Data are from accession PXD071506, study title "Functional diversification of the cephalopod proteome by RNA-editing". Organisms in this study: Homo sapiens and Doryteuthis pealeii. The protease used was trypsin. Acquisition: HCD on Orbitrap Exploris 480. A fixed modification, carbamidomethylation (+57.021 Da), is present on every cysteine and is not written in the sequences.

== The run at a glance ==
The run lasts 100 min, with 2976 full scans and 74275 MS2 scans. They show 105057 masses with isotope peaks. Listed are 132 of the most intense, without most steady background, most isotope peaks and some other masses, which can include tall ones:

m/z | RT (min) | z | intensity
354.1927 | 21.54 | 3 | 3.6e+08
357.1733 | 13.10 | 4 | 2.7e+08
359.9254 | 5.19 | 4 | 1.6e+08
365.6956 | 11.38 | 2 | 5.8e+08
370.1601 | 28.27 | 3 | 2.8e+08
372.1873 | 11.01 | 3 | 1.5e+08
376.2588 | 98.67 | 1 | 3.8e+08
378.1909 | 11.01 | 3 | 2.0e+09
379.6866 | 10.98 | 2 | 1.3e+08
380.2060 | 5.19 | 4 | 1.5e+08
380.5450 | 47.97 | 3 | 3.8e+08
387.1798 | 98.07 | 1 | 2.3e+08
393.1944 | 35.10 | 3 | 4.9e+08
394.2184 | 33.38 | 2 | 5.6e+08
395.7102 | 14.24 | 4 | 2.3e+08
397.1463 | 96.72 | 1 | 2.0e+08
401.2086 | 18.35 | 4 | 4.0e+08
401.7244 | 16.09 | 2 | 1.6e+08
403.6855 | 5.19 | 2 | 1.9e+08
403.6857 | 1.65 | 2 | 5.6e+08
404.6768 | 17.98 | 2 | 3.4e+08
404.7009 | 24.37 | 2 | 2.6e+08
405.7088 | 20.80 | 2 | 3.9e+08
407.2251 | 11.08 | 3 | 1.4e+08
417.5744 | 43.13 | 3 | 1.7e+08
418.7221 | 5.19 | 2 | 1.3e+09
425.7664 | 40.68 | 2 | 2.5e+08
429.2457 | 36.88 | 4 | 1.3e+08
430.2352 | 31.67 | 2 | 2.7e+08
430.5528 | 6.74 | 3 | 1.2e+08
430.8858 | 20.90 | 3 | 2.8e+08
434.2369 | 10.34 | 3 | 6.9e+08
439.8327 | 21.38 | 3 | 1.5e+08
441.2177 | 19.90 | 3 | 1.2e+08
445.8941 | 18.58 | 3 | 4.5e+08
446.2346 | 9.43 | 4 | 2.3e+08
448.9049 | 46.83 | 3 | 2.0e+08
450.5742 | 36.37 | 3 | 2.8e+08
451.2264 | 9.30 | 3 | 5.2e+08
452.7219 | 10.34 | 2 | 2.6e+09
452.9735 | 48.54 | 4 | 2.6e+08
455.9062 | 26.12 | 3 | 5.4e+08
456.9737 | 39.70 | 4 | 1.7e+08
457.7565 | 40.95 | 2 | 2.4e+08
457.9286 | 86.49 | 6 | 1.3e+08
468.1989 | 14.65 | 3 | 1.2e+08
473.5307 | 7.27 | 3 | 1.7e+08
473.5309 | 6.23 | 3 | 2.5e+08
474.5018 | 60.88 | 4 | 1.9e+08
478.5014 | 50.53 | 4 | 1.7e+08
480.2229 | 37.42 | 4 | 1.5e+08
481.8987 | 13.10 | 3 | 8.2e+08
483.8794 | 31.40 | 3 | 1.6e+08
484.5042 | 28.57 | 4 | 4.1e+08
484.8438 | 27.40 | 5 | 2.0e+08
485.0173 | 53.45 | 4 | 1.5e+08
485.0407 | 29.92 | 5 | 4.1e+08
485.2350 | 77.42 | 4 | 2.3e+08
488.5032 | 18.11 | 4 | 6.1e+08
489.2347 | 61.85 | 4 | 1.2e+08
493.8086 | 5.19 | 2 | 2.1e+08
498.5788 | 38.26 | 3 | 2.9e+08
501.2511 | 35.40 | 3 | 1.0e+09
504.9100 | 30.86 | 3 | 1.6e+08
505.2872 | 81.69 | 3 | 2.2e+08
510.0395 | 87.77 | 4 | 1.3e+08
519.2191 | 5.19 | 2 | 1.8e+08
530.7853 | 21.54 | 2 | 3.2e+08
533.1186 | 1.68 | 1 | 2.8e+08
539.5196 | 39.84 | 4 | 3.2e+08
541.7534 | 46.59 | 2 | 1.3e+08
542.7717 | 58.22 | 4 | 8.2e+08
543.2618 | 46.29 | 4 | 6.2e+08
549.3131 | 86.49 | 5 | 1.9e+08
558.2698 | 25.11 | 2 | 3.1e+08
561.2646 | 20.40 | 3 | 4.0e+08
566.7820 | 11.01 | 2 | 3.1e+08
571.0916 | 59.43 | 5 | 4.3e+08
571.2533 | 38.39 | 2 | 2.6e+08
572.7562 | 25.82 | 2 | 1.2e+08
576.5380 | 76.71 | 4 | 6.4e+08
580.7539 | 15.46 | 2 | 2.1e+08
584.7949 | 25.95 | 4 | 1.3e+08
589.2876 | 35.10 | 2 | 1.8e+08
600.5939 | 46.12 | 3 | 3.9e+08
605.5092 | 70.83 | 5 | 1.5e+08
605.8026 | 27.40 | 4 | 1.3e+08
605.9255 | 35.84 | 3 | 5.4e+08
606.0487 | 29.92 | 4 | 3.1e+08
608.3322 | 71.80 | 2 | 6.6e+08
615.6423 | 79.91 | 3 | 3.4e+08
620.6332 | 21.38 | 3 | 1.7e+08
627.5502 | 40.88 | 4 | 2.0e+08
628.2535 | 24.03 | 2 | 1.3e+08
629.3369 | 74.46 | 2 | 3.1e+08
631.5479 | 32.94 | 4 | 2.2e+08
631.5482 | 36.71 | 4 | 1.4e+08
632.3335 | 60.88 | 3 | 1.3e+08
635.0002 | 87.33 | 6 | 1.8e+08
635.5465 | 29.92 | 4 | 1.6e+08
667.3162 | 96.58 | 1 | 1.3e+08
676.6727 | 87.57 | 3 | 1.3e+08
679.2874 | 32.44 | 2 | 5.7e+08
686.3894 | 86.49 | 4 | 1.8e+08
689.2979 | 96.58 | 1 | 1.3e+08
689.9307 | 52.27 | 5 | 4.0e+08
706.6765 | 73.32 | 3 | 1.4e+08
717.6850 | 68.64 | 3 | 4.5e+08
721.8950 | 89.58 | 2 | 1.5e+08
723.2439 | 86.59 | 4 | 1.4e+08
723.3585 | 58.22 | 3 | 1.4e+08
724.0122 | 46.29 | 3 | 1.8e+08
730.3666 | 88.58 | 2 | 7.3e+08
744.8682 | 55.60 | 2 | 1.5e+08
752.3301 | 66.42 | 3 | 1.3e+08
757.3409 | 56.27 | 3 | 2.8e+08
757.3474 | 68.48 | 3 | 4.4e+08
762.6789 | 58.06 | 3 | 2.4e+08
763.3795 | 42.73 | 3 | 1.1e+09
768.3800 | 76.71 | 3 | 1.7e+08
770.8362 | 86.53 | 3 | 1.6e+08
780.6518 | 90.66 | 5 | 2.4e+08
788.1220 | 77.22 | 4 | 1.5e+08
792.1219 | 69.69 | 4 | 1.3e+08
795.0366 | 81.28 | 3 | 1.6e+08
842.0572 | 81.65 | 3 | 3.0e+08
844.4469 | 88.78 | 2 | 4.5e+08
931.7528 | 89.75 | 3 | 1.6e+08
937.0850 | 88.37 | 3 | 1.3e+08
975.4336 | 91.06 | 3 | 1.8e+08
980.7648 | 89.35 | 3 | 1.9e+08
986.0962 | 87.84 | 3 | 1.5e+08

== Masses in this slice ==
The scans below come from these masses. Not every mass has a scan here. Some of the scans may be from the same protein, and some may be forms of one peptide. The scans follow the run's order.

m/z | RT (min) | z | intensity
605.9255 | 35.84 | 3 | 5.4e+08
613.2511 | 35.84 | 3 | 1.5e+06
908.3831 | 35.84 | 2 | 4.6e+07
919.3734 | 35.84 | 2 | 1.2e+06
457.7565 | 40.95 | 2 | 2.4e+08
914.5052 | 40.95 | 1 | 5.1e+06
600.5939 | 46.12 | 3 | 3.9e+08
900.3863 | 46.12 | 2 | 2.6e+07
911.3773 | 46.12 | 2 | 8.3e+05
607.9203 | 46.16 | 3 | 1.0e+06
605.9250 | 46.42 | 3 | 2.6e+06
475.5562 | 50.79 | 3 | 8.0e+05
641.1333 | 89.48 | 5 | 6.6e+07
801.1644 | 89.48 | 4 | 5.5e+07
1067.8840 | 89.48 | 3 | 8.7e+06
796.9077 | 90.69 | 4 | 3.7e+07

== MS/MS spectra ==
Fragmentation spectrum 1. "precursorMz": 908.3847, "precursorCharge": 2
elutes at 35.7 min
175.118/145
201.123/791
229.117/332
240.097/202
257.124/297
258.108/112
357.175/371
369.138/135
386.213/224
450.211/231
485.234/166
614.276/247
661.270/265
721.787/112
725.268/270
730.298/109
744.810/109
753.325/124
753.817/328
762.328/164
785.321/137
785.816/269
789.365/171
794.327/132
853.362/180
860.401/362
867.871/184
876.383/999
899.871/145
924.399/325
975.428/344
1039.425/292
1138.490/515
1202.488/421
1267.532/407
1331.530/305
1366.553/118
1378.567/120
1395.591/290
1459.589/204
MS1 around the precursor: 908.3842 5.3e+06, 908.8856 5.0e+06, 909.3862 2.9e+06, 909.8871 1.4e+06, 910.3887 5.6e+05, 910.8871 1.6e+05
Peak identities:
| m/z | ion |
|---|---|
| 175.118 | y1 |
| 201.123 | a2 |
| 229.117 | b2 |
| 240.097 | int(QE-H2O) |
| 257.124 | int(QQ) |
| 258.108 | int(QE) |
| 357.175 | b3 |
| 386.213 | y3-CH4SO |
| 450.211 | y3 |
| 485.234 | b4 |
| 614.276 | b5 |
| 661.270 | y5-CH4SO |
| 721.787 | y11-NH3++ |
| 725.268 | y5 |
| 730.298 | y11++ |
| 762.328 | y12-CH4SO++ |
| 785.321 | y12-H2O++ |
| 785.816 | y12-NH3++ |
| 789.365 | y6-CH4SO |
| 794.327 | y12++ |
| 853.362 | y6 |
| 860.401 | y7-CH4SO |
| 876.383 | parent-CH4SO++ |
| 899.871 | parent-NH3++ |
| 924.399 | y7 |
| 975.428 | y8-CH4SO |
| 1039.425 | y8 |
| 1138.490 | y9-CH4SO |
| 1202.488 | y9 |
| 1267.532 | y10-CH4SO |
| 1331.530 | y10 |
| 1366.553 | b11 |
| 1395.591 | y11-CH4SO |
| 1459.589 | y11 |
Hits: {"DIQQEYDAKCDQM[+15.9949]R": "99%"}

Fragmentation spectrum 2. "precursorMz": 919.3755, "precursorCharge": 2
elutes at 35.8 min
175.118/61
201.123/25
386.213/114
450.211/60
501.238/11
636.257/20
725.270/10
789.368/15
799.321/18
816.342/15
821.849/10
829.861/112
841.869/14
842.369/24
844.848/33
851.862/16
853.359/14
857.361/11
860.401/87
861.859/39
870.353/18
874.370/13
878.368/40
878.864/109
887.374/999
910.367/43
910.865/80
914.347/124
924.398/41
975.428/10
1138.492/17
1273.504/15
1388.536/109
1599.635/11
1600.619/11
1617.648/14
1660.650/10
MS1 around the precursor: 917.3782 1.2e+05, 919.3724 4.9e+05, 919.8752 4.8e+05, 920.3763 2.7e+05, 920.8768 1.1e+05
Against scan 1, the neutral mass is about 21.98 Da heavier. The peaks in common include that scan's y1, y3, y5, y6 and y7. Shifted by that mass: that scan's b5 to 636.257, b11 to 1388.536.
Peak identities:
| m/z | ion |
|---|---|
| 175.118 | y1 |
| 201.123 | a2 |
| 386.213 | y3-CH4SO |
| 450.211 | y3 |
| 501.238 | y4-CH4SO |
| 636.257 | b5 |
| 725.270 | y5 |
| 789.368 | y6-CH4SO |
| 799.321 | b6 |
| 829.861 | y13-CH4SO++ |
| 853.359 | y6 |
| 860.401 | y7-CH4SO |
| 861.859 | y13++ |
| 887.374 | parent-CH4SO++ |
| 910.367 | parent-H2O++ |
| 910.865 | parent-NH3++ |
| 914.347 | b7 |
| 924.398 | y7 |
| 975.428 | y8-CH4SO |
| 1138.492 | y9-CH4SO |
| 1273.504 | b10 |
| 1388.536 | b11 |
| 1599.635 | b13-CH4SO |
Hits: {"DIQQEYDAKCDQM[+15.9949]R and a sodium ion in place of a proton (+21.982 Da), position not fixed by the fragments": "90%"}

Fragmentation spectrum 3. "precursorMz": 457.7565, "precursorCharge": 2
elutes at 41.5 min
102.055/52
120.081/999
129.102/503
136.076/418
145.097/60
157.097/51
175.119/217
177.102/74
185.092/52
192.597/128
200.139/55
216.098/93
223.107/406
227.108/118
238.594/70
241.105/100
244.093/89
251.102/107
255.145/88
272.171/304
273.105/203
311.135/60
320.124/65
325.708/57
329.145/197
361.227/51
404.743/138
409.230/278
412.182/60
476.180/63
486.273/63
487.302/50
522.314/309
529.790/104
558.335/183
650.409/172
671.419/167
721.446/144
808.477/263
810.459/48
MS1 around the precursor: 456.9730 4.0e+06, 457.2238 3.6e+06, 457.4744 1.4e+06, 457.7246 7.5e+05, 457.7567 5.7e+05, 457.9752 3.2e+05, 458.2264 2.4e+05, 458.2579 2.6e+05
Peak identities:
| m/z | ion |
|---|---|
| 102.055 | imm E |
| 175.119 | y1 |
| 216.098 | a2 |
| 244.093 | b2 |
| 487.302 | y4 |
| 558.335 | y5 |
| 671.419 | y6 |
Hits: {"NELAQAIR": "90%"}

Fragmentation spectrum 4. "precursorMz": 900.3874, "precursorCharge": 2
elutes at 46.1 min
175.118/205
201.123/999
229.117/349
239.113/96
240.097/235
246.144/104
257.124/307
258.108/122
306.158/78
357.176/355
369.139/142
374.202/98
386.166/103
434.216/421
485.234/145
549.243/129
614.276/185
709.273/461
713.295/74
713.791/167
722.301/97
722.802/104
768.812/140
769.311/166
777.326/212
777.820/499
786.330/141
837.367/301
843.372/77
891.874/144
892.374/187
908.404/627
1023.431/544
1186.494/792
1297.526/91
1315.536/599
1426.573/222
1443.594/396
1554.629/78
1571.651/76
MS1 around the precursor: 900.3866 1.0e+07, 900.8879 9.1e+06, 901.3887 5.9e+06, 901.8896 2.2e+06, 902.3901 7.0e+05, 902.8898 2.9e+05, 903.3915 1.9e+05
Relative to scan 1, this peptide measures about 15.99 Da lighter. Recurring here: that scan's b2, b3, b4, b5 and y1. Moved by the same mass: scan 1's y3 to 434.216, y5 to 709.273, y6 to 837.367, y7 to 908.404, y8 to 1023.431.
Peak identities:
| m/z | ion |
|---|---|
| 175.118 | y1 |
| 201.123 | a2 |
| 229.117 | b2 |
| 240.097 | int(QE-H2O) |
| 257.124 | int(QQ) |
| 258.108 | int(QE) |
| 306.158 | y2 |
| 357.176 | b3 |
| 386.166 | int(QQE) |
| 434.216 | y3 |
| 485.234 | b4 |
| 549.243 | y4 |
| 614.276 | b5 |
| 709.273 | y5 |
| 713.295 | y11-H2O++ |
| 713.791 | y11-NH3++ |
| 722.301 | y11++ |
| 722.802 | y11++ iso1 |
| 777.326 | y12-H2O++ |
| 777.820 | y12-NH3++ |
| 786.330 | y12++ |
| 837.367 | y6 |
| 891.874 | parent-NH3++ |
| 892.374 | b7 |
| 908.404 | y7 |
| 1023.431 | y8 |
| 1186.494 | y9 |
| 1297.526 | y10-H2O |
| 1315.536 | y10 |
| 1426.573 | y11-NH3 |
| 1443.594 | y11 |
| 1554.629 | y12-NH3 |
| 1571.651 | y12 |
Hits: {"DIQQEYDAKCDQMR": "99%"}

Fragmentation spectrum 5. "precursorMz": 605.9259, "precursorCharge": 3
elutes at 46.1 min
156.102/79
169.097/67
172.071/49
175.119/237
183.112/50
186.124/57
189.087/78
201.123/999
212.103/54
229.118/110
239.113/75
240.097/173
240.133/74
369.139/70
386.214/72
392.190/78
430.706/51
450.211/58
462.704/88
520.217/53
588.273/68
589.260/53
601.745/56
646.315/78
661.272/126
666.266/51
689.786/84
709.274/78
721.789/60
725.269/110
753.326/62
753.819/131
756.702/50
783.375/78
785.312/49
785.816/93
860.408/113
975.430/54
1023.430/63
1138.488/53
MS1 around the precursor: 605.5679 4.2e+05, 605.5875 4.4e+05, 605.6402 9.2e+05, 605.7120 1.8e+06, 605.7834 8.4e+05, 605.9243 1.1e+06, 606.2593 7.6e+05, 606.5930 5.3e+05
The same neutral mass as scan 1, in a different charge state, but 10 min later. Shared peaks include that scan's b2, y1, y3 and y5.
Peak identities:
| m/z | ion |
|---|---|
| 175.119 | y1 |
| 201.123 | a2 |
| 229.118 | b2 |
| 386.214 | y3-CH4SO |
| 430.706 | y7-CH4SO++ |
| 450.211 | y3 |
| 462.704 | y7++ |
| 520.217 | y8++ |
| 601.745 | y9++ |
| 661.272 | y5-CH4SO |
| 666.266 | y10++ |
| 721.789 | y11-NH3++ |
| 725.269 | y5 |
| 785.816 | y12-NH3++ |
| 860.408 | y7-CH4SO |
| 975.430 | y8-CH4SO |
| 1138.488 | y9-CH4SO |
Hits: {"DIQQEYDAKCDQM[+15.9949]R": "99%"}

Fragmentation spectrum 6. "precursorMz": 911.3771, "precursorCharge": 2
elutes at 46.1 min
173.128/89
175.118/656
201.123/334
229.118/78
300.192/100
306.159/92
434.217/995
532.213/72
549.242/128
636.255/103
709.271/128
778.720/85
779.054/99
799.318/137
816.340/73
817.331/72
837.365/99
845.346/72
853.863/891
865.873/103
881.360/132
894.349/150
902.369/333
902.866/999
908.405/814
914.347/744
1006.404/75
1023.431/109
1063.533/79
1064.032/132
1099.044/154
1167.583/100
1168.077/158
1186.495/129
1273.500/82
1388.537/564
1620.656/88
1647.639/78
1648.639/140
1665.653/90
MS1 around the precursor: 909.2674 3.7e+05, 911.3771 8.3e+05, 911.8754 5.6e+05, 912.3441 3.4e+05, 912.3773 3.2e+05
Relative to scan 2, the neutral mass is about 16.00 Da lighter. Recurring here: that scan's b5, b6, b7, b10, b11 and y1. Shifted by that mass, divided by the ion's charge: that scan's y3 to 434.217, y5 to 709.271, y6 to 837.365, y7 to 908.405, y13++ to 853.863.
Peak identities:
| m/z | ion |
|---|---|
| 175.118 | y1 |
| 201.123 | a2 |
| 229.118 | b2 |
| 306.159 | y2 |
| 434.217 | y3 |
| 532.213 | y4-NH3 |
| 549.242 | y4 |
| 636.255 | b5 |
| 709.271 | y5 |
| 799.318 | b6 |
| 837.365 | y6 |
| 845.346 | y13-NH3++ |
| 853.863 | y13++ |
| 902.369 | parent-H2O++ |
| 902.866 | parent-NH3++ |
| 908.405 | y7 |
| 914.347 | b7 |
| 1006.404 | y8-NH3 |
| 1023.431 | y8 |
| 1186.495 | y9 |
| 1273.500 | b10 |
| 1388.537 | b11 |
| 1647.639 | b13 |
| 1648.639 | b13 iso1 |
Hits: {"DIQQEYDAKCDQMR with a sodium ion in place of a proton (+21.982 Da); the site is not settled": "90%"}

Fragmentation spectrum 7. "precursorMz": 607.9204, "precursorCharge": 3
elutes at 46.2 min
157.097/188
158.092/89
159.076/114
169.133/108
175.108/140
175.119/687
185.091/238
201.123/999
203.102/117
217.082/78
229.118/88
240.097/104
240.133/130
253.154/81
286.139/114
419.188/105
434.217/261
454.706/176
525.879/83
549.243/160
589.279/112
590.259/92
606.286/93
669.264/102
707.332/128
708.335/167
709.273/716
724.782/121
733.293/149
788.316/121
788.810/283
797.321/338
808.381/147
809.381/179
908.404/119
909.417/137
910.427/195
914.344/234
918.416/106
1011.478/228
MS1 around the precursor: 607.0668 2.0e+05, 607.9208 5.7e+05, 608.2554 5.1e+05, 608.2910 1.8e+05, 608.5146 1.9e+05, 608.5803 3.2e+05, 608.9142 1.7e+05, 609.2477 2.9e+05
Same neutral mass as scan 6, in a different charge state and at about the same time. A modification may sit on another residue here, which would move the fragments between the two sites. Shared peaks include scan 6's b2, b7, y1, y3, y4, y5 and y7.
Peak identities:
| m/z | ion |
|---|---|
| 158.092 | y1-NH3 |
| 175.119 | y1 |
| 201.123 | a2 |
| 229.118 | b2 |
| 419.188 | y6++ |
| 434.217 | y3 |
| 454.706 | y7++ |
| 549.243 | y4 |
| 669.264 | y10++ |
| 709.273 | y5 |
| 724.782 | y11-NH3++ |
| 733.293 | y11++ |
| 788.316 | y12-H2O++ |
| 788.810 | y12-NH3++ |
| 797.321 | y12++ |
| 908.404 | y7 |
| 914.344 | b7 |
Hits: {"DIQQEYDAKCDQMR with a sodium ion in place of a proton (+21.982 Da) (unlocalised)": "90%"}

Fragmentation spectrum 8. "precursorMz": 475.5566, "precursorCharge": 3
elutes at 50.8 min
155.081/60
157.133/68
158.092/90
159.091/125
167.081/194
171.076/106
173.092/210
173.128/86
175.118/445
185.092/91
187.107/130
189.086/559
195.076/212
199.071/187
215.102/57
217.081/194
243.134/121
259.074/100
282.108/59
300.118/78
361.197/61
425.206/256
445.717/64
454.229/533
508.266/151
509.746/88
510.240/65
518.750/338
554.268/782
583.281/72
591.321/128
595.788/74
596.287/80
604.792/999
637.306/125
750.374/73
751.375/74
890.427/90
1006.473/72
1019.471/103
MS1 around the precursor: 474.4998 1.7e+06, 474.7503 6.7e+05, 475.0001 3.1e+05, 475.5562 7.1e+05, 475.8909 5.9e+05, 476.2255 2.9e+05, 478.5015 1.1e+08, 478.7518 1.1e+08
Peak identities:
| m/z | ion |
|---|---|
| 155.081 | int(TA-H2O) |
| 158.092 | y1-NH3 |
| 159.091 | imm W |
| 173.092 | int(TA) |
| 175.118 | y1 |
| 189.086 | a2 |
| 199.071 | b2-H2O |
| 217.081 | b2 |
| 300.118 | b3-H2O |
| 361.197 | y2 |
| 445.717 | y6-NH3++ |
| 454.229 | y6++ |
| 508.266 | y3 |
| 509.746 | y7-H2O++ |
| 510.240 | y7-NH3++ |
| 518.750 | y7++ |
| 554.268 | y8++ |
| 595.788 | y9-H2O++ |
| 596.287 | y9-H2O++ iso1 |
| 604.792 | y9++ |
| 637.306 | y4 |
| 890.427 | y6-NH3 |
| 1019.471 | y7-NH3 |
Hits: {"DTTAENREFWR": "99%"}

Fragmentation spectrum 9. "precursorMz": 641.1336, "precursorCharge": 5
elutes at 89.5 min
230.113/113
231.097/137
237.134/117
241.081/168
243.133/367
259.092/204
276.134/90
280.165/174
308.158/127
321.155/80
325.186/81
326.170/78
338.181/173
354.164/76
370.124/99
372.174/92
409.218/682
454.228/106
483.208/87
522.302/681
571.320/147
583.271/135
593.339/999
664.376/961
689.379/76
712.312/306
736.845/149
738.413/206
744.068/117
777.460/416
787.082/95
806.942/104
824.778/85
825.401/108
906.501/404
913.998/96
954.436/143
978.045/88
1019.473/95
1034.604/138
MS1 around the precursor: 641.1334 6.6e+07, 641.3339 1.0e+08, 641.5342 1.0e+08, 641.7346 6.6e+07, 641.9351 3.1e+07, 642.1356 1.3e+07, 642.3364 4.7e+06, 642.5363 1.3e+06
Peak identities:
| m/z | ion |
|---|---|
| 230.113 | b2 |
| 231.097 | int(EE-CO) |
| 237.134 | int(VH) |
| 241.081 | int(EE-H2O) |
| 243.133 | int(LE) |
| 259.092 | int(EE) |
| 276.134 | int(FQ) |
| 321.155 | y2-NH3 |
| 325.186 | b3-H2O |
| 326.170 | b3-NH3 |
| 338.181 | y2 |
| 354.164 | int(LEE-H2O) |
| 372.174 | int(LEE) |
| 409.218 | y3 |
| 454.228 | b4-H2O |
| 522.302 | y4 |
| 571.320 | y15+++ |
| 583.271 | b5-H2O |
| 593.339 | y5 |
| 664.376 | y6 |
| 712.312 | b6-H2O |
| 736.845 | b12-H2O++ |
| 738.413 | y13++ |
| 744.068 | y19+++ |
| 777.460 | y7 |
| 787.082 | y20+++ |
| 806.942 | y14++ |
| 824.778 | y21+++ |
| 825.401 | b7-H2O |
| 906.501 | y8 |
| 913.998 | y16++ |
| 954.436 | b8-H2O |
| 978.045 | y17++ |
| 1019.473 | b17-NH3++ |
| 1034.604 | y9 |
Hits: {"QTLEEELEFQKDVHAQELKELAALAYR": "99%"}

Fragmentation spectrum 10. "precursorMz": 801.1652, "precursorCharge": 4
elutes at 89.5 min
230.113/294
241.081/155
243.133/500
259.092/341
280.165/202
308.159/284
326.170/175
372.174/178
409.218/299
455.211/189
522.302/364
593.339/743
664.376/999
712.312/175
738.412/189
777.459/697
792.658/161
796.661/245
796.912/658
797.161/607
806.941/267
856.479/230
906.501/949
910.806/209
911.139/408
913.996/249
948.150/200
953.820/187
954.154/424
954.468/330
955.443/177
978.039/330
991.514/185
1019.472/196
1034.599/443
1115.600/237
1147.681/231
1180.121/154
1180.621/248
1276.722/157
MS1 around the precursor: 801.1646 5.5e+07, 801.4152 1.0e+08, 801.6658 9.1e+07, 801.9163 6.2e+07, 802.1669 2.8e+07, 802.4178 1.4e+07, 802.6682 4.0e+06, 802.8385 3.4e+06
Same neutral mass as scan 9, in a different charge state and at about the same time. The peaks in common include scan 9's y6, y7, y8, y9, y13++, y14++, y16++ and y17++.
Peak identities:
| m/z | ion |
|---|---|
| 230.113 | b2 |
| 241.081 | int(EE-H2O) |
| 243.133 | int(LE) |
| 259.092 | int(EE) |
| 326.170 | b3-NH3 |
| 372.174 | int(LEE) |
| 409.218 | y3 |
| 455.211 | b4-NH3 |
| 522.302 | y4 |
| 593.339 | y5 |
| 664.376 | y6 |
| 712.312 | b6-H2O |
| 738.412 | y13++ |
| 777.459 | y7 |
| 796.661 | parent-H2O++++ |
| 796.912 | parent-NH3++++ |
| 797.161 | parent-NH3++++ iso1 |
| 806.941 | y14++ |
| 856.479 | y15++ |
| 906.501 | y8 |
| 910.806 | y23+++ |
| 911.139 | y23+++ iso1 |
| 913.996 | y16++ |
| 953.820 | y24+++ |
| 954.154 | y24+++ iso1 |
| 978.039 | y17++ |
| 991.514 | y25+++ |
| 1019.472 | b17-NH3++ |
| 1034.599 | y9 |
| 1115.600 | y19++ |
| 1147.681 | y10 |
| 1180.121 | y20++ |
| 1180.621 | y20++ iso1 |
| 1276.722 | y11 |
Hits: {"QTLEEELEFQKDVHAQELKELAALAYR": "99%"}

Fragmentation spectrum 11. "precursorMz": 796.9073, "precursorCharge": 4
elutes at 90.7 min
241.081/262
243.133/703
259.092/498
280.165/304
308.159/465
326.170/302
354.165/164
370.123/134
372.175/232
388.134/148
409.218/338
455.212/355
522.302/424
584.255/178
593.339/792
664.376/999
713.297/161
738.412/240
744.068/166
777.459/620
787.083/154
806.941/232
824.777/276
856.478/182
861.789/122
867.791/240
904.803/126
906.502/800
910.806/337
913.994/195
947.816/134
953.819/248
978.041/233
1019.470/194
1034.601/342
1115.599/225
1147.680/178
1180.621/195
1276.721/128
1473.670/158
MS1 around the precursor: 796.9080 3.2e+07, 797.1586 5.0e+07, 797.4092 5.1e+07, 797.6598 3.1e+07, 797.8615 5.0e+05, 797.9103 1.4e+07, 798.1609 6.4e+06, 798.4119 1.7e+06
Against scan 9, this peptide measures about 17.03 Da lighter. The peaks in common include that scan's y9, y13++, y14++, y16++, y17++, y19+++, y20+++ and y21+++.
Peak identities:
| m/z | ion |
|---|---|
| 241.081 | int(EE-H2O) |
| 243.133 | int(LE) |
| 259.092 | int(EE) |
| 308.159 | b3-H2O |
| 326.170 | b3 |
| 354.165 | int(LEE-H2O) |
| 370.123 | int(EEE-H2O) |
| 372.175 | int(LEE) |
| 388.134 | int(EEE) |
| 409.218 | y3 |
| 455.212 | b4 |
| 522.302 | y4 |
| 584.255 | b5 |
| 593.339 | y5 |
| 664.376 | y6 |
| 713.297 | b6 |
| 738.412 | y13++ |
| 744.068 | y19+++ |
| 777.459 | y7 |
| 787.083 | y20+++ |
| 806.941 | y14++ |
| 824.777 | y21+++ |
| 856.478 | y15++ |
| 867.791 | y22+++ |
| 906.502 | y8 |
| 910.806 | y23+++ |
| 913.994 | y16++ |
| 953.819 | y24+++ |
| 978.041 | y17++ |
| 1019.470 | b17++ |
| 1034.601 | y9 |
| 1115.599 | y19++ |
| 1147.680 | y10 |
| 1276.721 | y11 |
| 1473.670 | b12 |
Hits: {"[-17.0265]-QTLEEELEFQKDVHAQELKELAALAYR": "99%"}

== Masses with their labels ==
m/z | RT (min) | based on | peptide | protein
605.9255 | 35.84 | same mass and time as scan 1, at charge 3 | DIQQEYDAKCDQM[+15.9949]R | 70 kDa neurofilament protein (Q01241)
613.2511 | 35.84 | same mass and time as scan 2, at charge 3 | DIQQEYDAKCDQM[+15.9949]R + a sodium ion in place of a proton (+21.982 Da) (site open) | 70 kDa neurofilament protein (Q01241)
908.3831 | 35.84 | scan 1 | DIQQEYDAKCDQM[+15.9949]R | 70 kDa neurofilament protein (Q01241)
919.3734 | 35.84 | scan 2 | DIQQEYDAKCDQM[+15.9949]R plus a sodium ion in place of a proton (+21.982 Da), site not determined | 70 kDa neurofilament protein (Q01241)
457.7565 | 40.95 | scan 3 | NELAQAIR | 70 kDa neurofilament protein (Q01241)
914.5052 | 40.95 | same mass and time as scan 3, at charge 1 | NELAQAIR | 70 kDa neurofilament protein (Q01241)
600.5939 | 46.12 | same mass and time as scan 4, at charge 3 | DIQQEYDAKCDQMR | 70 kDa neurofilament protein (Q01241)
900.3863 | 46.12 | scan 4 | DIQQEYDAKCDQMR | 70 kDa neurofilament protein (Q01241)
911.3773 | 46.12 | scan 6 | DIQQEYDAKCDQMR + a sodium ion in place of a proton (+21.982 Da) (site open) | 70 kDa neurofilament protein (Q01241)
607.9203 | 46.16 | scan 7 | DIQQEYDAKCDQMR plus a sodium ion in place of a proton (+21.982 Da), site not determined | 70 kDa neurofilament protein (Q01241)
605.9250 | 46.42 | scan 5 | DIQQEYDAKCDQM[+15.9949]R | 70 kDa neurofilament protein (Q01241)
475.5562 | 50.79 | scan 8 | DTTAENREFWR | 70 kDa neurofilament protein (Q01241)
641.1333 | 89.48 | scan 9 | QTLEEELEFQKDVHAQELKELAALAYR | 70 kDa neurofilament protein (Q01241)
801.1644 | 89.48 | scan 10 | QTLEEELEFQKDVHAQELKELAALAYR | 70 kDa neurofilament protein (Q01241)
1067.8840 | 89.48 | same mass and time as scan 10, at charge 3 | QTLEEELEFQKDVHAQELKELAALAYR | 70 kDa neurofilament protein (Q01241)
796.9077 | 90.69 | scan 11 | [-17.0265]-QTLEEELEFQKDVHAQELKELAALAYR | 70 kDa neurofilament protein (Q01241)

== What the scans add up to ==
- Scans 1, 2, 3, 4, 5, 6, 7, 8, 9, 10 and 11: 4 peptides of 70 kDa neurofilament protein (Q01241, Doryteuthis pealeii). These scans cover residues 263-322 of its 615 residues.